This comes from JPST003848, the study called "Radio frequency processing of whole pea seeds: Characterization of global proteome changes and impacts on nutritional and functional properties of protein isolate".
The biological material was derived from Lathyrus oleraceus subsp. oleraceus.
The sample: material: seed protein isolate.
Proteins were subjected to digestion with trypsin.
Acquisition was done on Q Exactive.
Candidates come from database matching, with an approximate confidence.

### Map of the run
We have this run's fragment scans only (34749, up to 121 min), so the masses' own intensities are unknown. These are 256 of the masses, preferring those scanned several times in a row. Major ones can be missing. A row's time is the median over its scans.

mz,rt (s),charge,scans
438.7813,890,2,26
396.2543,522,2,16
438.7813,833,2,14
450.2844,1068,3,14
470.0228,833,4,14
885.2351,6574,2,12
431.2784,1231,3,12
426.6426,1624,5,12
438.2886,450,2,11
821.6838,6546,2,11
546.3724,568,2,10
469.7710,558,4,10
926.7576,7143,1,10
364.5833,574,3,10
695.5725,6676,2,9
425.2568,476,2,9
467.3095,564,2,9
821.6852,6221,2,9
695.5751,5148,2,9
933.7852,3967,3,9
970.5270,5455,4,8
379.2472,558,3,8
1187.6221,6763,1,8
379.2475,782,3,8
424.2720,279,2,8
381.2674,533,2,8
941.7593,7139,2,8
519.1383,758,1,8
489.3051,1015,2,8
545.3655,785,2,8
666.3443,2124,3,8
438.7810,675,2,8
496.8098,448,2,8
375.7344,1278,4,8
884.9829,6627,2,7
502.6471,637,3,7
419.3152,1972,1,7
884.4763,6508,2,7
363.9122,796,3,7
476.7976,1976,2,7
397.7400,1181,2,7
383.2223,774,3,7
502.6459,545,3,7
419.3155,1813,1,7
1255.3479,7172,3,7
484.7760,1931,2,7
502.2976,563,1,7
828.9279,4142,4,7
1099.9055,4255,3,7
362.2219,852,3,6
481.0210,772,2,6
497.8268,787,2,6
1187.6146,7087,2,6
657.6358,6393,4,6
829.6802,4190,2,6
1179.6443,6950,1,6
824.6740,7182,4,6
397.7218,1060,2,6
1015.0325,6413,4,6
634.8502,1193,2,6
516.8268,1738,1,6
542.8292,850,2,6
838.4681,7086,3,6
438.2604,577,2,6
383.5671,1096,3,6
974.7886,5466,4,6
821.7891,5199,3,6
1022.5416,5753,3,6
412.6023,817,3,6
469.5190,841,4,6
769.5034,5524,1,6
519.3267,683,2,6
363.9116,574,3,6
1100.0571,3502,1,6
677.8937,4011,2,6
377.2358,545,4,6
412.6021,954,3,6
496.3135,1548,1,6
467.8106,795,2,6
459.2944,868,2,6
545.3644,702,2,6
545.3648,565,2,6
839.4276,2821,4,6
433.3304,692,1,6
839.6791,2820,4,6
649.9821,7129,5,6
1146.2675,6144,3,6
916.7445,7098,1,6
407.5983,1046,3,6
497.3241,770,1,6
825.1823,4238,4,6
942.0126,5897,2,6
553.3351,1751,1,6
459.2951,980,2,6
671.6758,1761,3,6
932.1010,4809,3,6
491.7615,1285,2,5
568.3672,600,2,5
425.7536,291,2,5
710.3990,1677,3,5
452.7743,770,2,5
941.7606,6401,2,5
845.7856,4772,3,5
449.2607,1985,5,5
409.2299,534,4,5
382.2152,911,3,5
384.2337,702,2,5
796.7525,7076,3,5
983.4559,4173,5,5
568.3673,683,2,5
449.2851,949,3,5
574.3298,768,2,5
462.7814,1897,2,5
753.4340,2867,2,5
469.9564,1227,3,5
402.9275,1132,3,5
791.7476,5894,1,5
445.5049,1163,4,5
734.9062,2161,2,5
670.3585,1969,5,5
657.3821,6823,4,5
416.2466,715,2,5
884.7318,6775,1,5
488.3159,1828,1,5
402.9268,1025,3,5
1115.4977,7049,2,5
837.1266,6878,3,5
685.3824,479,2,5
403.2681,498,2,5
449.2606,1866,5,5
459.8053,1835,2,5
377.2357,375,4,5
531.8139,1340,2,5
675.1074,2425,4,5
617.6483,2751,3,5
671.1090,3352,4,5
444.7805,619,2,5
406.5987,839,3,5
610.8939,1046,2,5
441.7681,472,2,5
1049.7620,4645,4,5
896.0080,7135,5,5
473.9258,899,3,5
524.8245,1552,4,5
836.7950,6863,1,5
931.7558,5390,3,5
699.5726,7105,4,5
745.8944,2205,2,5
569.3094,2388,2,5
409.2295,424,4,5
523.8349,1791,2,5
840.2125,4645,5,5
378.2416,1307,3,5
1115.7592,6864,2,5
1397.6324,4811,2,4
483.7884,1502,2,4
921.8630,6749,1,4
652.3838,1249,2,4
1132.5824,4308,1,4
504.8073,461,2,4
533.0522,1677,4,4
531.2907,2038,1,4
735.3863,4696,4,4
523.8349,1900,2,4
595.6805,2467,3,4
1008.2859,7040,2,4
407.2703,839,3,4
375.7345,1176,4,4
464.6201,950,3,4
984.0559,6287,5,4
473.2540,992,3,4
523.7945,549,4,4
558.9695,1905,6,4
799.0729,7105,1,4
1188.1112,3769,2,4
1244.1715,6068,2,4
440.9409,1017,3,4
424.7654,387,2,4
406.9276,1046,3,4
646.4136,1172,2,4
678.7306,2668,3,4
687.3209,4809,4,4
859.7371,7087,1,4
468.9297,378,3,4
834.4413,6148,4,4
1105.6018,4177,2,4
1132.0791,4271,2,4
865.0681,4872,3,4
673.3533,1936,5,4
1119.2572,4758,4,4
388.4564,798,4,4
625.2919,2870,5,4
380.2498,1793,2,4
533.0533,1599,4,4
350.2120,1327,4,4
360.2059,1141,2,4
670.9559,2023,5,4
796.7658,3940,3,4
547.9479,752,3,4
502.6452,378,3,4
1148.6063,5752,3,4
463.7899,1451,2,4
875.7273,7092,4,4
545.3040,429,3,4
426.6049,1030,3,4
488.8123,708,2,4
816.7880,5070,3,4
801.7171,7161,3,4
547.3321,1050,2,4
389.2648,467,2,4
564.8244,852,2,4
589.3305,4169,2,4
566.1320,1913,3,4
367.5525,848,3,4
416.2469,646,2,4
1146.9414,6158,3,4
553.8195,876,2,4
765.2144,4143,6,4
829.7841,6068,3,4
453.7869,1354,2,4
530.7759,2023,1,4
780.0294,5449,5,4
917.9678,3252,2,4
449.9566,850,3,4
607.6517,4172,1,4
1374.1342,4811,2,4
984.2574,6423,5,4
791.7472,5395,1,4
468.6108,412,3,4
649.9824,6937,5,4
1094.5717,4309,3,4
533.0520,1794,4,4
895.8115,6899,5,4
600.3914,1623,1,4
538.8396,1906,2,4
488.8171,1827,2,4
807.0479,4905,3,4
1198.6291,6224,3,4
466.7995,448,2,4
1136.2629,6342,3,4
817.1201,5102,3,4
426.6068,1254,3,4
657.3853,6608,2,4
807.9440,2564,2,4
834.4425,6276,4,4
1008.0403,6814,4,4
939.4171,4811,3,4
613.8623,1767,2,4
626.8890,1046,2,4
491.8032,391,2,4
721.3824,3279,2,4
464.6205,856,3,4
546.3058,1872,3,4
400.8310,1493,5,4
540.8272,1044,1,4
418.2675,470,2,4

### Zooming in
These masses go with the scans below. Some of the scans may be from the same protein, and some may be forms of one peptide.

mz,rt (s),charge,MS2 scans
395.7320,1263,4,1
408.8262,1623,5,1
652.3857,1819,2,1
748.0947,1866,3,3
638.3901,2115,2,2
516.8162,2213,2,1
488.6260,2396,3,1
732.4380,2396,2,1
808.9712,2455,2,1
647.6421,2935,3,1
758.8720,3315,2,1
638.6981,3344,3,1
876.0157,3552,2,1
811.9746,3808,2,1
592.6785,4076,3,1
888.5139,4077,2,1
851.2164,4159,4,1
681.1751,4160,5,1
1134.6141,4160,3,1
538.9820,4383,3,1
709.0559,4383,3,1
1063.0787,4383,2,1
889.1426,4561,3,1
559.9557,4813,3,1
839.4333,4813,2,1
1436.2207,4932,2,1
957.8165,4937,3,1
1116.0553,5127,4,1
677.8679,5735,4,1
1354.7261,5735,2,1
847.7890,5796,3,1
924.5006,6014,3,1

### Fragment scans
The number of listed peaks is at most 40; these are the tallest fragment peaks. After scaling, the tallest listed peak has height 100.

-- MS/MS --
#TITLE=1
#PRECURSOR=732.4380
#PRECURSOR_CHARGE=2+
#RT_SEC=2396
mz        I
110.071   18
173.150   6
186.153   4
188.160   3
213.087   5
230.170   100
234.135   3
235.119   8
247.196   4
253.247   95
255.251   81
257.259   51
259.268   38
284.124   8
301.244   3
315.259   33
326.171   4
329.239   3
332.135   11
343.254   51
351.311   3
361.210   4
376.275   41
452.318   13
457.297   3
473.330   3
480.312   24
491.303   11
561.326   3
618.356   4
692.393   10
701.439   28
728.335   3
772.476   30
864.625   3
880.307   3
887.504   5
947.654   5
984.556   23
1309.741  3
Explained peaks: 110.07 (immonium H); 230.17 (tag ion); 284.12 (internal-PDA); 315.26 (a1); 326.17 (internal-PLD); 343.25 (b1); 376.28 (y1); 452.32 (a2); 480.31 (b2); 491.30 (y2); 692.39 (b4); 701.44 (y4); 772.48 (y5); 887.50 (y6); 984.56 (y7)
Sequences that fit:
* (+229.16)-IHPDAPLDK(+229.16) (99%)
Protein: Alcohol dehydrogenase class-3 (P80572)

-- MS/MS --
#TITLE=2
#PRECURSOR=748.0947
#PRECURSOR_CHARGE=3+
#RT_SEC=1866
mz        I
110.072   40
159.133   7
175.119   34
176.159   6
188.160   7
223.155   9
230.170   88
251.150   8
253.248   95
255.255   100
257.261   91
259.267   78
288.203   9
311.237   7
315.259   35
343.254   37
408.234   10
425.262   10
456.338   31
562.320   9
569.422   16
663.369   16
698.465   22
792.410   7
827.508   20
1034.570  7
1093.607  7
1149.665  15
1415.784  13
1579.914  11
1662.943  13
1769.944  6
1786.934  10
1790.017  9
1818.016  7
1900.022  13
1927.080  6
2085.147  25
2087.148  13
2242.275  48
Explained peaks: 110.07 (immonium H); 175.12 (y1); 230.17 (tag ion); 315.26 (a1); 343.25 (b1); 456.34 (b2); 1786.93 (y15); 1900.02 (y16); 2242.28 (p)
Sequences that fit:
* (+229.16)-LLYPHFRDTININGLAR (30%)
* (+229.16)-IWNALHM(+15.99)NGDSK(+229.16)LIR (10%)
* anything else (60%)
The fragments do not clearly separate these candidates.

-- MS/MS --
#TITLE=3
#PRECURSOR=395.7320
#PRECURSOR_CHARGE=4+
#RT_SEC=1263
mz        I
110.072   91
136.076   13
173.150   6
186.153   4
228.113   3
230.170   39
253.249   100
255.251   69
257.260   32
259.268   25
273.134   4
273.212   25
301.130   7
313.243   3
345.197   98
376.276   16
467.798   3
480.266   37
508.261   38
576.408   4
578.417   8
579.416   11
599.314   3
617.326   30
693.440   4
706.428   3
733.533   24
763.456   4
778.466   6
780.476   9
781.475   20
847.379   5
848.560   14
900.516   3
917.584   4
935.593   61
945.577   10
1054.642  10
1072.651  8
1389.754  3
Explained peaks: 110.07 (immonium H); 136.08 (immonium Y); 230.17 (tag ion); 273.13 (internal-YH-CO); 301.13 (internal-YH); 345.20 (b1); 376.28 (y1); 480.27 (a2); 508.26 (b2); 617.33 (a3); 733.53 (y2); 847.38 (b5); 848.56 (y3); 917.58 (y4-H2O); 935.59 (y4); 1054.64 (y5-H2O); 1072.65 (y5)
Sequences that fit:
* (+229.16)-DYHSDK(+229.16)K(+229.16) (99%)
Protein: Outer plastidial membrane protein porin (POR1, P42054)

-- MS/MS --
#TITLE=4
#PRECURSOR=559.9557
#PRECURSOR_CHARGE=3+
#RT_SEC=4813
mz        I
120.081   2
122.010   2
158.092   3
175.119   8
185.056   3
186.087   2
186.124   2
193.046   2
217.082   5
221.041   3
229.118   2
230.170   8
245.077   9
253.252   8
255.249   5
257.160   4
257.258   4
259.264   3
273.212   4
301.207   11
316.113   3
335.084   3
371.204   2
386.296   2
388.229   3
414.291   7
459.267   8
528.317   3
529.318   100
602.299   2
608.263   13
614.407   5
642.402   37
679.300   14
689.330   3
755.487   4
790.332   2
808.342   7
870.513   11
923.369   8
Explained peaks: 158.09 (y1-NH3); 175.12 (y1); 186.09 (internal-AN); 193.05 (internal-AC[+45.9877]-CO); 217.08 (internal-DE-CO); 221.04 (internal-AC[+45.9877]); 229.12 (internal-ID); 230.17 (tag ion); 245.08 (internal-DE); 257.16 (y2-NH3); 273.21 (a1); 301.21 (b1); 316.11 (internal-DEA); 335.08 (internal-C[+45.9877]AN); 371.20 (y3-NH3); 386.30 (a2); 388.23 (y3); 414.29 (b2); 459.27 (y4); 529.32 (b3); 608.26 (y5); 614.41 (a4); 642.40 (b4); 679.30 (y6); 689.33 (y12^2); 755.49 (b5); 790.33 (y7-H2O); 808.34 (y7); 870.51 (b6); 923.37 (y8)
Sequences that fit:
* [+229.1629]-AIDLIDEAC[+45.9877]ANVR (90%)
Protein: Chaperone protein ClpB1 (KIW84_041651, A0A9D4XAN9)

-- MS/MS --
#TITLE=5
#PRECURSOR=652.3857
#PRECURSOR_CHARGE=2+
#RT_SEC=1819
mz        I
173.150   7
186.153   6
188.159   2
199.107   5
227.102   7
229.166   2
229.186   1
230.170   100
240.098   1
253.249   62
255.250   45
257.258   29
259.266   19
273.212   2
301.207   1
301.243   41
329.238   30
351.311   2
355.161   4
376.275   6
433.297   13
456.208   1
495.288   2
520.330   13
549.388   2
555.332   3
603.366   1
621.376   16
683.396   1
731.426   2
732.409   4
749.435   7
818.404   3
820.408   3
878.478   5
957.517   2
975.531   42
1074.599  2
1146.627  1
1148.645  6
Explained peaks: 230.17 (tag ion); 301.24 (a1); 329.24 (b1); 355.16 (internal-PEQ); 376.28 (y1); 433.30 (y2); 456.21 (internal-PEQT); 520.33 (y3); 555.33 (b3); 603.37 (y4-H2O); 621.38 (y4); 683.40 (b4); 731.43 (y5-H2O); 732.41 (y5-NH3); 749.44 (y5); 878.48 (y6); 957.52 (y7-H2O); 975.53 (y7)
Sequences that fit:
* (+229.16)-VPEQTSGK(+229.16) (99%)
Protein: Outer plastidial membrane protein porin (POR1, P42054)

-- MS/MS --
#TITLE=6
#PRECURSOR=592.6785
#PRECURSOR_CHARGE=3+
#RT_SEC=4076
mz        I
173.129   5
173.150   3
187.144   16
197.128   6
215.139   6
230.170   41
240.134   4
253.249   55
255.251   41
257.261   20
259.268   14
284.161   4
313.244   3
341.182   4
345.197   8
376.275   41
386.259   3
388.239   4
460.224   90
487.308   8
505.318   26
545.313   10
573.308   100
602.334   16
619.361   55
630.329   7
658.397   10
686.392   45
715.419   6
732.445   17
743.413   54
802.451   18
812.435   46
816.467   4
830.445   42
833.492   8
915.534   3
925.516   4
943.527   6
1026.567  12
Explained peaks: 187.14 (internal-LT-CO); 197.13 (internal-LT-H2O); 215.14 (internal-LT); 230.17 (tag ion); 345.20 (b1); 376.28 (y1); 460.22 (b2); 487.31 (y2-H2O); 505.32 (y2); 545.31 (a3); 573.31 (b3); 602.33 (y3-NH3); 619.36 (y3); 658.40 (a4); 686.39 (b4); 715.42 (y4-NH3); 732.45 (y4); 743.41 (b5); 802.45 (a6); 812.44 (b6-H2O); 816.47 (y5-NH3); 830.45 (b6); 833.49 (y5); 915.53 (a7); 925.52 (b7-H2O); 943.53 (b7); 1026.57 (b8-H2O)
Sequences that fit:
* (+229.16)-DDLIGSLTLNEK(+229.16) (99%)
Protein: Outer plastidial membrane protein porin (POR1, P42054)

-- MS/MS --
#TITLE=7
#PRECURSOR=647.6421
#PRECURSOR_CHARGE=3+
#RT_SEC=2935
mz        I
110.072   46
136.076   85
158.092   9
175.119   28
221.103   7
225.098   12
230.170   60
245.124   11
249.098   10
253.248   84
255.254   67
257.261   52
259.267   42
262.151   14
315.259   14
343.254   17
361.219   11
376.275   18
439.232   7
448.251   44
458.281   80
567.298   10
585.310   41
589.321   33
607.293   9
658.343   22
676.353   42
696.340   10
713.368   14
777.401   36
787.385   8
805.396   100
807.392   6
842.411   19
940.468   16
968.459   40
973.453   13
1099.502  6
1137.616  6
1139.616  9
Explained peaks: 110.07 (immonium H); 136.08 (immonium Y); 158.09 (y1-NH3); 175.12 (y1); 225.10 (internal-HS); 230.17 (tag ion); 245.12 (y2-NH3); 262.15 (y2); 315.26 (a1); 343.25 (b1); 361.22 (y3); 448.25 (y4); 458.28 (b2); 567.30 (y5-H2O); 585.31 (y5); 589.32 (b3); 658.34 (b4-H2O); 676.35 (b4); 696.34 (y6-NH3); 713.37 (y6); 777.40 (a5); 787.39 (b5-H2O); 805.40 (b5); 842.41 (y7); 940.47 (a6); 968.46 (b6); 973.45 (y8); 1099.50 (b7)
Sequences that fit:
* (+229.16)-IDMSEYMEQHSVSR (99%)
Protein: Chaperone protein ClpB1 (KIW84_041651, A0A9D4XAN9)

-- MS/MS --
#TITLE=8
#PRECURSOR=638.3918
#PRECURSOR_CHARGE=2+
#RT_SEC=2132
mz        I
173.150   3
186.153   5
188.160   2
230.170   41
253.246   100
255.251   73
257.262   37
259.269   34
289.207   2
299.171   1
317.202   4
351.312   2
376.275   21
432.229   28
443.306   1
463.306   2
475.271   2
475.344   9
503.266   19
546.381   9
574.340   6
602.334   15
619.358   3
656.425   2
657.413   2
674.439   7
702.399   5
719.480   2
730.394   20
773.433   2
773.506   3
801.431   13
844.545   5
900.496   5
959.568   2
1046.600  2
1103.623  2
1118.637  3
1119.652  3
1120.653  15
Explained peaks: 230.17 (tag ion); 289.21 (a1); 299.17 (internal-AVQ); 317.20 (b1); 376.28 (y1); 432.23 (b2); 475.27 (a3); 475.34 (y2); 503.27 (b3); 546.38 (y3); 574.34 (a4); 602.33 (b4); 656.43 (y4-H2O); 657.41 (y4-NH3); 674.44 (y4); 702.40 (a5); 730.39 (b5); 773.43 (a6); 773.51 (y5); 801.43 (b6); 844.55 (y6); 900.50 (b7); 959.57 (y7)
Sequences that fit:
* (+229.16)-SDAVQAVK(+229.16) (90%)
Protein: Chaperone protein ClpB1 (KIW84_041651, A0A9D4XAN9)

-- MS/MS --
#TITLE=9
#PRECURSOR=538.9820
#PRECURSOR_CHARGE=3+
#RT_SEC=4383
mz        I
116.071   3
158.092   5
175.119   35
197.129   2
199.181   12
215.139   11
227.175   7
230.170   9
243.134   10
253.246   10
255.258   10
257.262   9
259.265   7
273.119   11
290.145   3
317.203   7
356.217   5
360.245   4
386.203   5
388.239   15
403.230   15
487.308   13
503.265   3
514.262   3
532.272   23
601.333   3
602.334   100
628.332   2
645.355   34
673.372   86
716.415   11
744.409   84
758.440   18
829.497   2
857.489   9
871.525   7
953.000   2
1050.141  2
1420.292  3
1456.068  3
Explained peaks: 158.09 (y1-NH3); 175.12 (y1); 199.18 (internal-IL-CO); 215.14 (internal-LE-CO); 227.18 (internal-IL); 230.17 (tag ion); 243.13 (internal-LE); 273.12 (y2-NH3); 290.15 (y2); 317.20 (b1); 356.22 (internal-LLE); 360.25 (a2); 386.20 (y3-NH3); 388.24 (b2); 403.23 (y3); 487.31 (b3); 514.26 (y4-H2O); 532.27 (y4); 602.33 (b4); 628.33 (y5-NH3); 645.36 (y5); 673.37 (b5); 716.42 (a6); 744.41 (b6); 758.44 (y6); 829.50 (a7); 857.49 (b7); 871.53 (y7)
Sequences that fit:
* (+229.16)-SAVDAAILLEIDR (99%)
Protein: DUF1421 domain-containing protein (KIW84_011384, A0A9D5GUN4)

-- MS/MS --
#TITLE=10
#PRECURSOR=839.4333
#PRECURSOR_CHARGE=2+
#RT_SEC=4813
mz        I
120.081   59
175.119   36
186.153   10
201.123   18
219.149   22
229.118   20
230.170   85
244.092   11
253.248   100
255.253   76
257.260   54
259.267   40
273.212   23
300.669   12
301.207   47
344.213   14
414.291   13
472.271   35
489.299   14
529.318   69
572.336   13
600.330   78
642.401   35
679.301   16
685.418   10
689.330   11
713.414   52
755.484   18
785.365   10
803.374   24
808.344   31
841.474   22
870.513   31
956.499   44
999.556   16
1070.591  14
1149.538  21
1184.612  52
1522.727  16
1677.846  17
The same neutral mass as scan 4, at another charge and at about the same time. Recurring here: that scan's b3, b4, b5, b6, y1, y6, y7 and y12^2.
Explained peaks: 175.12 (y1); 230.17 (tag ion); 273.21 (a1); 301.21 (b1); 414.29 (b2); 529.32 (b3); 642.40 (b4); 679.30 (y6); 689.33 (y12^2); 755.48 (b5); 808.34 (y7); 870.51 (b6); 999.56 (b7); 1070.59 (b8); 1149.54 (y10); 1677.85 (p)
Sequences that fit:
* [+229.1629]-AIDLIDEAC[+45.9877]ANVR (90%)
Protein: Chaperone protein ClpB1 (KIW84_041651, A0A9D4XAN9)

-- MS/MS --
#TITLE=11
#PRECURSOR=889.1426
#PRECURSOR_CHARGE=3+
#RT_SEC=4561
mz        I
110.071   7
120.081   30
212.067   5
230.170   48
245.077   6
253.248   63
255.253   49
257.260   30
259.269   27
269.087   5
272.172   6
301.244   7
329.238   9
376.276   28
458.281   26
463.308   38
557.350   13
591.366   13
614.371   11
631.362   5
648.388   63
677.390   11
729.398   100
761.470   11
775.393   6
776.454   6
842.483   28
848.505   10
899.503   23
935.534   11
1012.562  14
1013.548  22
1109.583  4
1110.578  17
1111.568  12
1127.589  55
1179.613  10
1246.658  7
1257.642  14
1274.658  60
Explained peaks: 120.08 (immonium F); 230.17 (tag ion); 245.08 (internal-DE); 301.24 (a1); 329.24 (b1); 376.28 (y1); 458.28 (b2); 463.31 (y2); 557.35 (b3); 591.37 (y3); 614.37 (b4); 631.36 (y4-NH3); 648.39 (y4); 729.40 (b5); 761.47 (y5); 842.48 (b6); 848.51 (y6); 899.50 (b7); 935.53 (y7); 1013.55 (b8); 1109.58 (b9-H2O); 1127.59 (b9); 1179.61 (y9); 1246.66 (a10); 1257.64 (b10-NH3); 1274.66 (b10)
Sequences that fit:
* (+229.16)-VEVGDLGNNFLVDESSLGQSK(+229.16) (99%)
Protein: NEDD8-activating enzyme E1 regulatory subunit (KIW84_075411, A0A9D4VTM4)

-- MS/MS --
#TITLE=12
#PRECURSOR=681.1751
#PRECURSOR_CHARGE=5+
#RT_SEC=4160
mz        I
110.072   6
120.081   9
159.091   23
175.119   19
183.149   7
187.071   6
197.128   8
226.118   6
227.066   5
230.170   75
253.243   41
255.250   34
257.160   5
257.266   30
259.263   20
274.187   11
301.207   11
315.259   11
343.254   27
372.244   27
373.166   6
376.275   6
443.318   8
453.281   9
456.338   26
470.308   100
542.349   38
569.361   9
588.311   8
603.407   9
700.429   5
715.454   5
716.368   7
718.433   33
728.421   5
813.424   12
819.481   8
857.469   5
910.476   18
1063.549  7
Explained peaks: 159.09 (immonium W); 175.12 (y1); 230.17 (tag ion); 257.16 (y2-NH3); 274.19 (y2); 301.21 (b1); 372.24 (b2); 443.32 (a3); 542.35 (b4); 569.36 (internal-PNK(+229.16)); 588.31 (y5); 700.43 (a5); 716.37 (y6); 728.42 (b5); 813.42 (y7); 857.47 (b6); 910.48 (y8); 1063.55 (y10-NH3)
Sequences that fit:
* (+229.16)-AAVAWEPNK(+229.16)PLTIEDVEVAPPQANEVR (90%)
Protein: Alcohol dehydrogenase class-3 (P80572)

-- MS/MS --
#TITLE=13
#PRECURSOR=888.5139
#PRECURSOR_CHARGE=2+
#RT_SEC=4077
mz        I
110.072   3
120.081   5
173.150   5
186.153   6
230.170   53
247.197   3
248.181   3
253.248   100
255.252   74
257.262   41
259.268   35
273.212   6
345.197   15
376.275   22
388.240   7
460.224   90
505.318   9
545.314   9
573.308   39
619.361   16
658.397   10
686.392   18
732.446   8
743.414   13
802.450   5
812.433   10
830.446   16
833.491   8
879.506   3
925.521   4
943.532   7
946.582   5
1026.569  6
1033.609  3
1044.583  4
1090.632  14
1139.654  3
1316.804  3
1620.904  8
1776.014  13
Same neutral mass as scan 6, in a different charge state and at about the same time. The peaks in common include that scan's b5, b6, b7, y1, y2, y3, y4 and y5.
Explained peaks: 230.17 (tag ion); 345.20 (b1); 376.28 (y1); 460.22 (b2); 505.32 (y2); 545.31 (a3); 573.31 (b3); 619.36 (y3); 658.40 (a4); 686.39 (b4); 732.45 (y4); 743.41 (b5); 802.45 (a6); 812.43 (b6-H2O); 830.45 (b6); 833.49 (y5); 879.51 (p-H2O^2); 925.52 (b7-H2O); 943.53 (b7); 946.58 (y6); 1026.57 (b8-H2O); 1033.61 (y7); 1044.58 (b8); 1090.63 (y8); 1139.65 (b9-H2O); 1316.80 (y10); 1776.01 (p)
Sequences that fit:
* (+229.16)-DDLIGSLTLNEK(+229.16) (99%)
Protein: Outer plastidial membrane protein porin (POR1, P42054)

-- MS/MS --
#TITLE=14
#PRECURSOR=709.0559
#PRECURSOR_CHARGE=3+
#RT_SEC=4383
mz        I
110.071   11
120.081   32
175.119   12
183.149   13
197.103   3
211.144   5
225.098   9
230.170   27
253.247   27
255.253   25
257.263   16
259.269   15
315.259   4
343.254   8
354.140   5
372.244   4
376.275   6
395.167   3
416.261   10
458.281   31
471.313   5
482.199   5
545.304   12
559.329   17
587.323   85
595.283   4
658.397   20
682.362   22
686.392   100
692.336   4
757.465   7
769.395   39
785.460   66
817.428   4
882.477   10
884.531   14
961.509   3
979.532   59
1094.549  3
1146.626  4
Explained peaks: 110.07 (immonium H); 120.08 (immonium F); 175.12 (y1); 183.15 (internal-PL-CO); 197.10 (internal-SH-CO); 211.14 (internal-PL); 225.10 (internal-SH); 230.17 (tag ion); 315.26 (a1); 343.25 (b1); 354.14 (internal-SHE); 395.17 (internal-HEQ); 416.26 (y3); 458.28 (b2); 482.20 (internal-SHEQ); 545.30 (y4); 559.33 (a3); 587.32 (b3); 658.40 (a4); 682.36 (y5); 686.39 (b4); 692.34 (internal-PLSHEQ); 757.47 (a5); 769.40 (y6); 785.46 (b5); 882.48 (y7); 884.53 (b6); 979.53 (y8); 1094.55 (y9); 1146.63 (b8)
Sequences that fit:
* (+229.16)-LDEVVVFDPLSHEQLR (99%)
Protein: Chaperone protein ClpB1 (KIW84_041651, A0A9D4XAN9)

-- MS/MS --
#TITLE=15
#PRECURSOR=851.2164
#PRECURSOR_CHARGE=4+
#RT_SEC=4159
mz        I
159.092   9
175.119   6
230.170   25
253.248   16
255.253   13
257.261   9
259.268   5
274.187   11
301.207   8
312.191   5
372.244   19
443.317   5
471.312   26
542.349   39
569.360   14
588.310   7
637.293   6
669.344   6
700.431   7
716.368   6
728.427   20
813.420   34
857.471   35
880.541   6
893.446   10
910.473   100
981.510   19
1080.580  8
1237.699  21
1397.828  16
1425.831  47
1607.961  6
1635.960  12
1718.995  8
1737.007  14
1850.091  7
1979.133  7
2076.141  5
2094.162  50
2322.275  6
The same neutral mass as scan 12, in a different charge state and at about the same time. Shared peaks include that scan's b5, b6, y1, y2, y5, y6, y7 and y8.
Explained peaks: 159.09 (immonium W); 175.12 (y1); 230.17 (tag ion); 274.19 (y2); 301.21 (b1); 312.19 (internal-PLT); 372.24 (b2); 443.32 (a3); 471.31 (b3); 542.35 (b4); 569.36 (internal-PNK(+229.16)); 588.31 (y5); 637.29 (internal-PPQANE); 669.34 (internal-PLTIED); 700.43 (a5); 716.37 (y6); 728.43 (b5); 813.42 (y7); 857.47 (b6); 880.54 (internal-PNK(+229.16)PLT); 893.45 (y8-NH3); 910.47 (y8); 981.51 (y9); 1080.58 (y10); 1397.83 (a9); 1425.83 (b9); 1607.96 (a11); 1635.96 (b11); 1719.00 (b12-H2O); 1737.01 (b12); 1850.09 (b13); 1979.13 (b14); 2076.14 (b15-H2O); 2094.16 (b15); 2322.28 (b17)
Sequences that fit:
* (+229.16)-AAVAWEPNK(+229.16)PLTIEDVEVAPPQANEVR (99%)
Protein: Alcohol dehydrogenase class-3 (P80572)

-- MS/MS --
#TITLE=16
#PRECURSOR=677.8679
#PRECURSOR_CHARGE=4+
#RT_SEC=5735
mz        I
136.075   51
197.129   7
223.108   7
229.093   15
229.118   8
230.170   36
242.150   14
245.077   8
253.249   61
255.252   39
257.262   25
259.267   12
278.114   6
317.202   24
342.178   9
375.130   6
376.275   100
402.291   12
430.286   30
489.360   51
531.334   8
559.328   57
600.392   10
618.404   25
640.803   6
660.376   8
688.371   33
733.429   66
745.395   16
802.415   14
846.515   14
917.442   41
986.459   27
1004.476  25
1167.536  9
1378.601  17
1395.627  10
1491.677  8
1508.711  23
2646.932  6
Explained peaks: 136.08 (immonium Y); 229.09 (internal-NN); 229.12 (internal-ID); 230.17 (tag ion); 242.15 (internal-IQ); 245.08 (internal-DE); 278.11 (internal-YN); 317.20 (b1); 342.18 (internal-NNL); 376.28 (y1); 402.29 (a2); 430.29 (b2); 489.36 (y2); 531.33 (a3); 559.33 (b3); 600.39 (y3-H2O); 618.40 (y3); 660.38 (a4); 688.37 (b4); 733.43 (y4); 745.40 (b5); 802.42 (b6); 846.52 (y5); 917.44 (b7); 986.46 (b8-H2O); 1004.48 (b8); 1167.54 (b9); 1378.60 (b11-NH3); 1395.63 (b11); 1491.68 (b12-NH3); 1508.71 (b12)
Sequences that fit:
* (+229.16)-SIEEGGDSYNNLIQLIDELK(+229.16) (50%)
* (+229.16)-SIEEGGDSYNNLLQLIDELK(+229.16) (50%)
Leucine and isoleucine cannot be told apart here.
Protein: Soyasapogenol B glucuronide galactosyltransferase (KIW84_034061, A0A9D4Y1Q5)

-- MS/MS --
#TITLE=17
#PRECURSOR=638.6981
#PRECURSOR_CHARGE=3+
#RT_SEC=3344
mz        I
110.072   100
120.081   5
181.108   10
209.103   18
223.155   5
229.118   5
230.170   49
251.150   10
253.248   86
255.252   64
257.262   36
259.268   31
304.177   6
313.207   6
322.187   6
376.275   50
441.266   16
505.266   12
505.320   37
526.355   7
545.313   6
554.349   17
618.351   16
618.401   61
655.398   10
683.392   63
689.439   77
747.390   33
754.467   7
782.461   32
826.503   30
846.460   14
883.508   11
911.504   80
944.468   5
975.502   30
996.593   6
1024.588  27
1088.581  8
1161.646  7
Explained peaks: 110.07 (immonium H); 181.11 (internal-HA-CO); 209.10 (internal-HA); 223.16 (internal-LH-CO); 229.12 (internal-EV); 230.17 (tag ion); 251.15 (internal-LH); 322.19 (internal-LHA); 376.28 (y1); 441.27 (b2-CH4SO); 505.27 (b2); 505.32 (y2); 554.35 (b3-CH4SO); 618.35 (b3); 618.40 (y3); 683.39 (b4-CH4SO); 689.44 (y4); 747.39 (b4); 782.46 (b5-CH4SO); 826.50 (y5); 846.46 (b5); 911.50 (b6-CH4SO); 975.50 (b6); 1024.59 (b7-CH4SO); 1088.58 (b7); 1161.65 (b8-CH4SO)
Sequences that fit:
* (+229.16)-M(+15.99)QLEVELHALEK(+229.16) (99%)
Protein: Chaperone protein ClpB1 (KIW84_041651, A0A9D4XAN9)

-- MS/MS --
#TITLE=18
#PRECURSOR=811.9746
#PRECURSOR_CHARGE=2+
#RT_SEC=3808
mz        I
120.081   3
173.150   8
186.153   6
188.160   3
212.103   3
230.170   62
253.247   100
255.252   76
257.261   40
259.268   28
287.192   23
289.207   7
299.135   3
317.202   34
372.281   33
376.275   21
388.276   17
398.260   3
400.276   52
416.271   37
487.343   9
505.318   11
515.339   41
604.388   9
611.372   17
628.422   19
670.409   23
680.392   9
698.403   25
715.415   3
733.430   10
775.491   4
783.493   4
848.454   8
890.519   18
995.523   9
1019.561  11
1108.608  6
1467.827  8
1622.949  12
Explained peaks: 120.08 (immonium F); 230.17 (tag ion); 289.21 (a1); 317.20 (b1); 376.28 (y1); 388.28 (a2); 398.26 (b2-H2O); 416.27 (b2); 487.34 (a3); 505.32 (y2); 515.34 (b3); 604.39 (y3); 628.42 (b4); 715.42 (y4-H2O); 733.43 (y4); 775.49 (b5); 848.45 (y5); 890.52 (b6); 995.52 (y6); 1019.56 (b7); 1108.61 (y7); 1622.95 (p)
Sequences that fit:
* (+229.16)-SVVLFDEVEK(+229.16) (99%)
Protein: Chaperone protein ClpB1 (KIW84_041651, A0A9D4XAN9)

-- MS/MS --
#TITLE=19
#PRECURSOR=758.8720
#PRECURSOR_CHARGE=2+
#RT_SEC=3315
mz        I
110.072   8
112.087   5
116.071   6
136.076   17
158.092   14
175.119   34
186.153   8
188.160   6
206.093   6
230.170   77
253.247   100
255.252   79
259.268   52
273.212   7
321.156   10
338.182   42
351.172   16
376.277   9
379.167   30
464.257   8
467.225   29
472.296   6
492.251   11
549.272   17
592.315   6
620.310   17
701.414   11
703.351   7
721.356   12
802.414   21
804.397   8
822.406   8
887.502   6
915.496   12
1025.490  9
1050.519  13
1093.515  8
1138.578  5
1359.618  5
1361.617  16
Explained peaks: 112.09 (immonium R-NH3); 136.08 (immonium Y); 158.09 (y1-NH3); 175.12 (y1); 230.17 (tag ion); 321.16 (y2-NH3); 338.18 (y2); 351.17 (a1); 379.17 (b1); 464.26 (a2); 467.23 (y3); 492.25 (b2); 549.27 (b3); 592.32 (a4); 620.31 (b4); 703.35 (b5-H2O); 721.36 (b5); 804.40 (b6-H2O); 822.41 (b6); 1025.49 (y9); 1050.52 (b8); 1138.58 (y10)
Sequences that fit:
* [+229.1629]-C[+45.9877]IGATTLDEYR (90%)
Protein: Chaperone protein ClpB1 (KIW84_041651, A0A9D4XAN9)

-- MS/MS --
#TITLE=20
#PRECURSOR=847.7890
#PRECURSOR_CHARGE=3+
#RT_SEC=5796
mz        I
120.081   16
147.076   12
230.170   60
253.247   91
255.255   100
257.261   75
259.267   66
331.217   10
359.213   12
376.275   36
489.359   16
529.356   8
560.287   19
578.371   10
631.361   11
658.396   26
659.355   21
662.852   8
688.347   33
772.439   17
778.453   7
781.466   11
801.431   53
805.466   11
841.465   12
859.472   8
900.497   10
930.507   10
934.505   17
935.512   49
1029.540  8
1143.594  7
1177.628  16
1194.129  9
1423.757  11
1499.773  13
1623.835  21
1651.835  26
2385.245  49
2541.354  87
Explained peaks: 120.08 (immonium F); 230.17 (tag ion); 376.28 (y1); 489.36 (y2); 688.35 (b4); 781.47 (y4); 801.43 (b5); 900.50 (b6); 1029.54 (b7); 1143.59 (b8); 1623.84 (y11-H2O); 2541.35 (p)
Sequences that fit:
* (+229.16)-NTENLVENLLDFEYELK(+229.16) (99%)
Protein: mRNA-decapping enzyme-like protein (KIW84_031276, A0A9D5B045)

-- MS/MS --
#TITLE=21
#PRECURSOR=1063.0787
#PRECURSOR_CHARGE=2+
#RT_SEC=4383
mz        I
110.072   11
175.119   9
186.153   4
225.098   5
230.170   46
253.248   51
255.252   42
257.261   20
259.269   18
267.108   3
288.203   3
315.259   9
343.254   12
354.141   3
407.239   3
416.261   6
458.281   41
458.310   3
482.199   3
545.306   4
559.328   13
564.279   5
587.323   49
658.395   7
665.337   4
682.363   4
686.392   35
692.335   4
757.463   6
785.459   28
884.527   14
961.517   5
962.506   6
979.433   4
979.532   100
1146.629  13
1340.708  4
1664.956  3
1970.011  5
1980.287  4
The same neutral mass as scan 14, at another charge and at about the same time. Shared peaks include that scan's b5, b6, b8, y1, y3, y4, y5 and y8.
Explained peaks: 110.07 (immonium H); 175.12 (y1); 225.10 (internal-SH); 230.17 (tag ion); 267.11 (internal-HE); 288.20 (y2); 315.26 (a1); 343.25 (b1); 354.14 (internal-SHE); 416.26 (y3); 458.28 (b2); 482.20 (internal-SHEQ); 545.31 (y4); 559.33 (a3); 564.28 (internal-PLSHE); 587.32 (b3); 658.40 (a4); 665.34 (y5-NH3); 682.36 (y5); 686.39 (b4); 692.34 (internal-PLSHEQ); 757.46 (a5); 785.46 (b5); 884.53 (b6); 961.52 (y8-H2O); 962.51 (y8-NH3); 979.53 (y8); 1146.63 (b8)
Sequences that fit:
* (+229.16)-LDEVVVFDPLSHEQLR (99%)
Protein: Chaperone protein ClpB1 (KIW84_041651, A0A9D4XAN9)

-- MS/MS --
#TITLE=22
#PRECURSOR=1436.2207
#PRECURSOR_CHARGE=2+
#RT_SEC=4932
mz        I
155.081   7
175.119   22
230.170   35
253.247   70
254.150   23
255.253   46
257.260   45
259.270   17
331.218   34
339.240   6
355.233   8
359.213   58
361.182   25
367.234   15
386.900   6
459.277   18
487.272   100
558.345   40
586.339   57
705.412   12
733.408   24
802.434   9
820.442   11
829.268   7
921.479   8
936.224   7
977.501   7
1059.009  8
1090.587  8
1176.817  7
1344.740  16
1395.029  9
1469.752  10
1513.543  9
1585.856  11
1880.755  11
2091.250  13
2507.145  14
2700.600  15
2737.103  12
Explained peaks: 155.08 (internal-PG); 175.12 (y1); 230.17 (tag ion); 254.15 (internal-PGV); 331.22 (a1); 355.23 (internal-LIQ); 359.21 (b1); 361.18 (y3); 367.23 (internal-PGVL); 459.28 (a2); 487.27 (b2); 558.35 (a3); 586.34 (b3); 705.41 (a4); 733.41 (b4); 802.43 (b5-H2O); 820.44 (b5); 921.48 (b6); 977.50 (y8); 1090.59 (y9)
Sequences that fit:
* (+229.16)-EQVFSTYSDNQPGVLIQVFEGER (99%)
Protein: Heat shock cognate 70 kDa protein 2 (KIW84_035581, A0A9D4Y1I9)

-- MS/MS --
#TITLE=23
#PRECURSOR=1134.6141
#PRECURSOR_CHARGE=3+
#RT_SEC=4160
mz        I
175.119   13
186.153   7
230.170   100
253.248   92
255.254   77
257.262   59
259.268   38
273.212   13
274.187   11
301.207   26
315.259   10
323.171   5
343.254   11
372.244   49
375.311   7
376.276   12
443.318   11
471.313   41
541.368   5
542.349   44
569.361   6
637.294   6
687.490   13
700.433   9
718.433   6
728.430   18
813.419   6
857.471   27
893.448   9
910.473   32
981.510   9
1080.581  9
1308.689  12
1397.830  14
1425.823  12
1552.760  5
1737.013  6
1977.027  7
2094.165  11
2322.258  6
Same neutral mass as scan 15, in a different charge state and at about the same time. Recurring here: scan 15's b15, b17, y1, y2, y7, y8, y9 and y10.
Explained peaks: 175.12 (y1); 230.17 (tag ion); 273.21 (a1); 274.19 (y2); 301.21 (b1); 323.17 (internal-PPQ); 372.24 (b2); 443.32 (a3); 471.31 (b3); 542.35 (b4); 569.36 (internal-PNK(+229.16)); 637.29 (internal-PPQANE); 700.43 (a5); 728.43 (b5); 813.42 (y7); 857.47 (b6); 893.45 (y8-NH3); 910.47 (y8); 981.51 (y9); 1080.58 (y10); 1308.69 (y12); 1397.83 (a9); 1425.82 (b9); 1552.76 (y14); 1737.01 (b12); 1977.03 (y18); 2094.17 (b15); 2322.26 (b17)
Sequences that fit:
* (+229.16)-AAVAWEPNK(+229.16)PLTIEDVEVAPPQANEVR (90%)
Protein: Alcohol dehydrogenase class-3 (P80572)

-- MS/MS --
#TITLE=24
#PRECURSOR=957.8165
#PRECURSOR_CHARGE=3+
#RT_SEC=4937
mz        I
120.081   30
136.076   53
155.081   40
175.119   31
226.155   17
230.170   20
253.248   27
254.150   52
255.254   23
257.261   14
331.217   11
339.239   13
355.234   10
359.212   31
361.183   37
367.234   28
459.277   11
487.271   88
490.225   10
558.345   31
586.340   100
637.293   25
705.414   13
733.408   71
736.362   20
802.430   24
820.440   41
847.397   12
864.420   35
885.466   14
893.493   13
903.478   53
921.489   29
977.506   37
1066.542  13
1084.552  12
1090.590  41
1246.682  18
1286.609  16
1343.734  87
The same neutral mass as scan 22, at another charge and at about the same time. Recurring here: that scan's b3, b4, b5, b6, y1, y3, y8 and y9.
Explained peaks: 120.08 (immonium F); 136.08 (immonium Y); 155.08 (internal-PG); 175.12 (y1); 230.17 (tag ion); 254.15 (internal-PGV); 331.22 (a1); 355.23 (internal-LIQ); 359.21 (b1); 361.18 (y3); 367.23 (internal-PGVL); 459.28 (a2); 487.27 (b2); 490.23 (y4); 558.35 (a3); 586.34 (b3); 637.29 (y5); 705.41 (a4); 733.41 (b4); 736.36 (y6); 802.43 (b5-H2O); 820.44 (b5); 847.40 (y7-NH3); 864.42 (y7); 893.49 (a6); 903.48 (b6-H2O); 921.49 (b6); 977.51 (y8); 1066.54 (b7-H2O); 1084.55 (b7); 1090.59 (y9); 1246.68 (y11); 1286.61 (b9); 1343.73 (y12)
Sequences that fit:
* (+229.16)-EQVFSTYSDNQPGVLIQVFEGER (99%)
Protein: Heat shock cognate 70 kDa protein 2 (KIW84_035581, A0A9D4Y1I9)

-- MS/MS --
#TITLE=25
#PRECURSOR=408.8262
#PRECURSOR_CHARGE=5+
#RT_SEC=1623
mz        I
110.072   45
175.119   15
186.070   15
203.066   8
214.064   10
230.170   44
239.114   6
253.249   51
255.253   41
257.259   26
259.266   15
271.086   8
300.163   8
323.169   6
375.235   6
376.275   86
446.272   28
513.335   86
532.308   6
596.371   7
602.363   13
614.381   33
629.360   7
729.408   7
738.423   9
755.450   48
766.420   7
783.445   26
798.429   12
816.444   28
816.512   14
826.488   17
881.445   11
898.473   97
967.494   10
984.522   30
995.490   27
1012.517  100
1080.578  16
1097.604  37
Explained peaks: 110.07 (immonium H); 203.07 (internal-SD); 230.17 (tag ion); 239.11 (internal-TH); 300.16 (b5^3); 376.28 (y1); 513.34 (y2); 532.31 (b2-NH3); 596.37 (y3-H2O); 614.38 (y3); 629.36 (b3-NH3); 729.41 (y4); 755.45 (a4); 766.42 (b4-NH3); 783.45 (b4); 798.43 (y5-H2O); 816.44 (y5); 881.45 (b5-NH3); 898.47 (b5); 984.52 (a6); 995.49 (b6-NH3); 1012.52 (b6)
Sequences that fit:
* (+229.16)-YRPHDNLVSDTHK(+229.16) (99%)
Protein: Soyasapogenol B glucuronide galactosyltransferase (KIW84_034061, A0A9D4Y1Q5)

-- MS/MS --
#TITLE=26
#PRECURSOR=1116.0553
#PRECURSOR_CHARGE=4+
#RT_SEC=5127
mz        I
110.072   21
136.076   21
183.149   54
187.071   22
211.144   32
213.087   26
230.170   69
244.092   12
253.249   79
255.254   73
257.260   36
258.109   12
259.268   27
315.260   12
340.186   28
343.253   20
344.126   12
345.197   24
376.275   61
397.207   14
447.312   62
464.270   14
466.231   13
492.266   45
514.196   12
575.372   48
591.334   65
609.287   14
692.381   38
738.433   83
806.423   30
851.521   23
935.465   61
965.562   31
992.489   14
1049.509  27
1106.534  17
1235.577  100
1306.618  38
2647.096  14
Explained peaks: 136.08 (immonium Y); 183.15 (internal-PL-CO); 187.07 (internal-EG); 211.14 (internal-PL); 213.09 (internal-PD); 230.17 (tag ion); 244.09 (internal-NE); 258.11 (internal-EQ); 340.19 (internal-PLE); 344.13 (internal-PDM); 345.20 (b1); 376.28 (y1); 397.21 (internal-PLEG); 447.31 (y2); 464.27 (a2); 492.27 (b2); 575.37 (y3); 591.33 (b3); 692.38 (b4); 738.43 (y4); 806.42 (b5); 851.52 (y5); 935.47 (b6); 965.56 (y6); 992.49 (b7); 1049.51 (b8); 1106.53 (b9); 1235.58 (b10); 1306.62 (b11)
Sequences that fit:
* (+229.16)-DFVTNEGGGEAPLEGSIPDMTSSTEQYVNLQNIYQAK(+229.16) (90%)
Protein: NEDD8-activating enzyme E1 regulatory subunit (KIW84_075411, A0A9D4VTM4)

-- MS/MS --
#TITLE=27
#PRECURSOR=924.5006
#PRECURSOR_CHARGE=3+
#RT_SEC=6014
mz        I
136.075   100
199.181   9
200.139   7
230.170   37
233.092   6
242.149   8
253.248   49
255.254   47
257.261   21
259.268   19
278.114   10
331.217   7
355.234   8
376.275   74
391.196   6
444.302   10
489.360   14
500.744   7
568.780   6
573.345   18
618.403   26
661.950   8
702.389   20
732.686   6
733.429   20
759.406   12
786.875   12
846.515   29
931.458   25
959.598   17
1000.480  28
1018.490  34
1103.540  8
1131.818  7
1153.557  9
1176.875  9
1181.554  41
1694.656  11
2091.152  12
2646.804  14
Explained peaks: 136.08 (immonium Y); 230.17 (tag ion); 242.15 (internal-IQ); 278.11 (internal-YN); 331.22 (b1); 355.23 (internal-LIQ); 376.28 (y1); 391.20 (internal-YNL); 444.30 (b2); 489.36 (y2); 573.35 (b3); 618.40 (y3); 702.39 (b4); 733.43 (y4); 759.41 (b5); 846.52 (y5); 931.46 (b7); 959.60 (y6); 1000.48 (b8-H2O); 1018.49 (b8); 1153.56 (a9); 1181.55 (b9)
Sequences that fit:
* (+229.16)-TIEEGGDSYYNLIQLIDELK(+229.16) (99%)
Protein: a variant or close relative of Soyasapogenol B glucuronide galactosyltransferase (KIW84_034061, A0A9D4Y1Q5)

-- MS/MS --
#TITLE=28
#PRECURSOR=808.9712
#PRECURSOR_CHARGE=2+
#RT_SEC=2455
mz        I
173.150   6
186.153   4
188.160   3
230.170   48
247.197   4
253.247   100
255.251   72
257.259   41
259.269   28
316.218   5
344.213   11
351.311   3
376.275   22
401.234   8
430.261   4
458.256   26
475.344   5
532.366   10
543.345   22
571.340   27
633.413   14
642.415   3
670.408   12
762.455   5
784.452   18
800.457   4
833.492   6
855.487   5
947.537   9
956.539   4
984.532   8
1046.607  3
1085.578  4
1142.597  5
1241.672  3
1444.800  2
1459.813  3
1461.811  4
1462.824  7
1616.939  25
Explained peaks: 230.17 (tag ion); 316.22 (a1); 344.21 (b1); 376.28 (y1); 401.23 (b2); 430.26 (a3); 458.26 (b3); 475.34 (y2); 532.37 (y3); 543.35 (a4); 571.34 (b4); 633.41 (y4); 642.42 (a5); 670.41 (b5); 762.46 (y5); 784.45 (b6); 800.46 (p-NH3^2); 833.49 (y6); 855.49 (b7); 947.54 (y7); 956.54 (a8); 984.53 (b8); 1046.61 (y8); 1085.58 (b9); 1142.60 (b10); 1241.67 (b11); 1616.94 (p)
Sequences that fit:
* (+229.16)-NGGIVNAETGVK(+229.16) (99%)
Protein: Chaperone protein ClpB1 (KIW84_041651, A0A9D4XAN9)

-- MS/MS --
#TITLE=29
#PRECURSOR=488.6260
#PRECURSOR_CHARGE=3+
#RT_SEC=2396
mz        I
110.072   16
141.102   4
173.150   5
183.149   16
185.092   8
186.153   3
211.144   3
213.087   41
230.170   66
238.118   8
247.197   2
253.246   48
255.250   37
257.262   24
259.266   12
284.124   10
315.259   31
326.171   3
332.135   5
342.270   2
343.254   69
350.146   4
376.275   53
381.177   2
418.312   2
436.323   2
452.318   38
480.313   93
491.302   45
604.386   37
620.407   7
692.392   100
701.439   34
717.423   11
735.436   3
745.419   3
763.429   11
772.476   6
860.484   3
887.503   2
The same neutral mass as scan 1, in a different charge state and at about the same time. Shared peaks include scan 1's b1, b2, b4, y1, y2, y4, y5 and y6.
Explained peaks: 110.07 (immonium H); 183.15 (internal-PL-CO); 185.09 (internal-PD-CO); 211.14 (internal-PL); 213.09 (internal-PD); 230.17 (tag ion); 284.12 (internal-PDA); 315.26 (a1); 326.17 (internal-PLD); 343.25 (b1); 350.15 (internal-HPD); 376.28 (y1); 381.18 (internal-PDAP); 452.32 (a2); 480.31 (b2); 491.30 (y2); 604.39 (y3); 692.39 (b4); 701.44 (y4); 735.44 (a5); 745.42 (b5-H2O); 763.43 (b5); 772.48 (y5); 860.48 (b6); 887.50 (y6)
Sequences that fit:
* (+229.16)-IHPDAPLDK(+229.16) (99%)
Protein: Alcohol dehydrogenase class-3 (P80572)

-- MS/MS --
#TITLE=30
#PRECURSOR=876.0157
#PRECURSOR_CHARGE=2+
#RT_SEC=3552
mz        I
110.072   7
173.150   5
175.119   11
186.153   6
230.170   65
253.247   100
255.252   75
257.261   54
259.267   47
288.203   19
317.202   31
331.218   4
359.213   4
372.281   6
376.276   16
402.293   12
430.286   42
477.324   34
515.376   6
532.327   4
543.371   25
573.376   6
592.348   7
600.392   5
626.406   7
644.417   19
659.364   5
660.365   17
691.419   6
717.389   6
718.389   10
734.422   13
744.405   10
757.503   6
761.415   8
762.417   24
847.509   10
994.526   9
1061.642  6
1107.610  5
Explained peaks: 230.17 (tag ion); 317.20 (b1); 376.28 (y1); 402.29 (a2); 430.29 (b2); 477.32 (y2); 515.38 (a3); 543.37 (b3); 592.35 (y3); 626.41 (b4-H2O); 644.42 (b4); 691.42 (y4); 757.50 (b5); 994.53 (y7); 1107.61 (y8)
Sequences that fit:
* (+229.16)-SLITISSEVDTK(+229.16) (99%)
Protein: Outer plastidial membrane protein porin (POR1, P42054)

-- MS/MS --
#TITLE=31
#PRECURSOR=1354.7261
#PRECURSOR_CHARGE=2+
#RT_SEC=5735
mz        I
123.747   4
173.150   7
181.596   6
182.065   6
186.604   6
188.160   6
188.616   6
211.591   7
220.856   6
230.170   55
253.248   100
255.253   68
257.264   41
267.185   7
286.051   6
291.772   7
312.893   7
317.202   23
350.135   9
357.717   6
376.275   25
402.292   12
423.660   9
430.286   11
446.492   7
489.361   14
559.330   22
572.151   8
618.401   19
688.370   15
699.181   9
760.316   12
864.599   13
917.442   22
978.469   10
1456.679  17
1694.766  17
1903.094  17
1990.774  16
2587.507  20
Explained peaks: 230.17 (tag ion); 317.20 (b1); 376.28 (y1); 402.29 (a2); 430.29 (b2); 489.36 (y2); 559.33 (b3); 618.40 (y3); 688.37 (b4); 917.44 (b7)
Sequences that fit:
* (+229.16)-SIEEGGDSYNNLIQLIDELK(+229.16) (45%)
* (+229.16)-SIEEGGDSYNNLLQLIDELK(+229.16) (45%)
Leucine and isoleucine cannot be told apart here.
Protein: Soyasapogenol B glucuronide galactosyltransferase (KIW84_034061, A0A9D4Y1Q5)

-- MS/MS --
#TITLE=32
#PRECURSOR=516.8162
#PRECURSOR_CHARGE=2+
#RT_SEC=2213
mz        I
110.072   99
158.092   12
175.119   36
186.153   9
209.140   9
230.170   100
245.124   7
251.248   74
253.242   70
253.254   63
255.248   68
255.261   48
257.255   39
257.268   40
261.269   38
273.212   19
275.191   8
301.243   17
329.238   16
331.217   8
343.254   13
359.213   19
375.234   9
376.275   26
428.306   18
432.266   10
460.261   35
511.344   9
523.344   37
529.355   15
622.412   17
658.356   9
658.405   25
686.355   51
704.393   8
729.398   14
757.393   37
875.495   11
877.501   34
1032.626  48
Explained peaks: 158.09 (y1-NH3); 175.12 (y1); 230.17 (tag ion); 245.12 (y2-NH3); 301.24 (a1); 329.24 (b1); 375.23 (y3); 428.31 (b2); 511.34 (b3-H2O); 529.36 (b3); 704.39 (y6); 1032.63 (p)
Sequences that fit:
* (+229.16)-VVTELSR (90%)
Protein: Chaperone protein ClpB1 (KIW84_041651, A0A9D4XAN9)

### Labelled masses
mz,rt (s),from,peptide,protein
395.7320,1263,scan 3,(+229.16)-DYHSDK(+229.16)K(+229.16),POR1
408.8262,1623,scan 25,(+229.16)-YRPHDNLVSDTHK(+229.16),Soyasapogenol B glucuronide galactosyltransferase (A0A9D4Y1Q5)
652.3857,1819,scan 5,(+229.16)-VPEQTSGK(+229.16),POR1
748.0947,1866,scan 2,(+229.16)-LLYPHFRDTININGLAR (only a guess),-
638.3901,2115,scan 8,(+229.16)-SDAVQAVK(+229.16),Chaperone protein ClpB1 (A0A9D4XAN9)
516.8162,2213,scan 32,(+229.16)-VVTELSR,Chaperone protein ClpB1 (A0A9D4XAN9)
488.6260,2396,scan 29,(+229.16)-IHPDAPLDK(+229.16),Alcohol dehydrogenase class-3 (P80572)
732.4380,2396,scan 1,(+229.16)-IHPDAPLDK(+229.16),Alcohol dehydrogenase class-3 (P80572)
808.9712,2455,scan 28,(+229.16)-NGGIVNAETGVK(+229.16),Chaperone protein ClpB1 (A0A9D4XAN9)
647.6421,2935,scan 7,(+229.16)-IDMSEYMEQHSVSR,Chaperone protein ClpB1 (A0A9D4XAN9)
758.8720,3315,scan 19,[+229.1629]-C[+45.9877]IGATTLDEYR,Chaperone protein ClpB1 (A0A9D4XAN9)
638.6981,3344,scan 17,(+229.16)-M(+15.99)QLEVELHALEK(+229.16),Chaperone protein ClpB1 (A0A9D4XAN9)
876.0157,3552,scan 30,(+229.16)-SLITISSEVDTK(+229.16),POR1
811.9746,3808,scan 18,(+229.16)-SVVLFDEVEK(+229.16),Chaperone protein ClpB1 (A0A9D4XAN9)
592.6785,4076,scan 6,(+229.16)-DDLIGSLTLNEK(+229.16),POR1
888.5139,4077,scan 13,(+229.16)-DDLIGSLTLNEK(+229.16),POR1
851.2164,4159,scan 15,(+229.16)-AAVAWEPNK(+229.16)PLTIEDVEVAPPQANEVR,Alcohol dehydrogenase class-3 (P80572)
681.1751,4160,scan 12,(+229.16)-AAVAWEPNK(+229.16)PLTIEDVEVAPPQANEVR,Alcohol dehydrogenase class-3 (P80572)
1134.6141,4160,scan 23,(+229.16)-AAVAWEPNK(+229.16)PLTIEDVEVAPPQANEVR,Alcohol dehydrogenase class-3 (P80572)
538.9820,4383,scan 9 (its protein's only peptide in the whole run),(+229.16)-SAVDAAILLEIDR,DUF1421 domain-containing protein (A0A9D5GUN4) (rests on one peptide)
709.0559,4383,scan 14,(+229.16)-LDEVVVFDPLSHEQLR,Chaperone protein ClpB1 (A0A9D4XAN9)
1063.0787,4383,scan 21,(+229.16)-LDEVVVFDPLSHEQLR,Chaperone protein ClpB1 (A0A9D4XAN9)
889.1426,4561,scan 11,(+229.16)-VEVGDLGNNFLVDESSLGQSK(+229.16),NEDD8-activating enzyme E1 regulatory subunit (A0A9D4VTM4)
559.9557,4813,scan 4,[+229.1629]-AIDLIDEAC[+45.9877]ANVR,Chaperone protein ClpB1 (A0A9D4XAN9)
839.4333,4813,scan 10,[+229.1629]-AIDLIDEAC[+45.9877]ANVR,Chaperone protein ClpB1 (A0A9D4XAN9)
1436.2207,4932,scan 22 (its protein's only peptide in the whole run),(+229.16)-EQVFSTYSDNQPGVLIQVFEGER,Heat shock cognate 70 kDa protein 2 (A0A9D4Y1I9) (rests on one peptide)
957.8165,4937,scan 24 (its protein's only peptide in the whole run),(+229.16)-EQVFSTYSDNQPGVLIQVFEGER,Heat shock cognate 70 kDa protein 2 (A0A9D4Y1I9) (rests on one peptide)
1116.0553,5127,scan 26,(+229.16)-DFVTNEGGGEAPLEGSIPDMTSSTEQYVNLQNIYQAK(+229.16),NEDD8-activating enzyme E1 regulatory subunit (A0A9D4VTM4)
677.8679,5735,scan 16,(+229.16)-SIEEGGDSYNNLIQLIDELK(+229.16) (I or L uncertain),Soyasapogenol B glucuronide galactosyltransferase (A0A9D4Y1Q5)
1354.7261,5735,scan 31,(+229.16)-SIEEGGDSYNNLIQLIDELK(+229.16) (I or L uncertain),Soyasapogenol B glucuronide galactosyltransferase (A0A9D4Y1Q5)
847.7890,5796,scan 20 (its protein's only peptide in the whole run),(+229.16)-NTENLVENLLDFEYELK(+229.16),mRNA-decapping enzyme-like protein (A0A9D5B045) (rests on one peptide)
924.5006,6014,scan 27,(+229.16)-TIEEGGDSYYNLIQLIDELK(+229.16),a variant or close relative of Soyasapogenol B glucuronide galactosyltransferase (A0A9D4Y1Q5)

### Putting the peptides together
- Scans 1, 12, 15, 23 and 29: 2 peptides of Alcohol dehydrogenase class-3 (P80572). These scans cover residues 11-37 and 162-170 of its 378 residues.
- Scans 3, 5, 6, 13 and 30: 4 peptides of Outer plastidial membrane protein porin (POR1, P42054). These scans cover residues 22-28, 98-105, 167-178 and 249-260 of its 276 residues.
- Scans 4, 7, 8, 10, 14, 17, 18, 19, 21, 28 and 32: 9 peptides of Chaperone protein ClpB1 (KIW84_041651, A0A9D4XAN9). These scans cover residues 311-321, 391-403, 421-432, 636-649, 676-685, 762-777, 830-836, 867-878 and 891-898 of its 912 residues.
- Scans 11 and 26: 2 peptides of NEDD8-activating enzyme E1 regulatory subunit (KIW84_075411, A0A9D4VTM4). These scans cover residues 60-80 and 301-337 of its 523 residues.
- Scans 16, 25, 27 and 31: 3 peptides of Soyasapogenol B glucuronide galactosyltransferase (KIW84_034061, A0A9D4Y1Q5) or of its close relatives.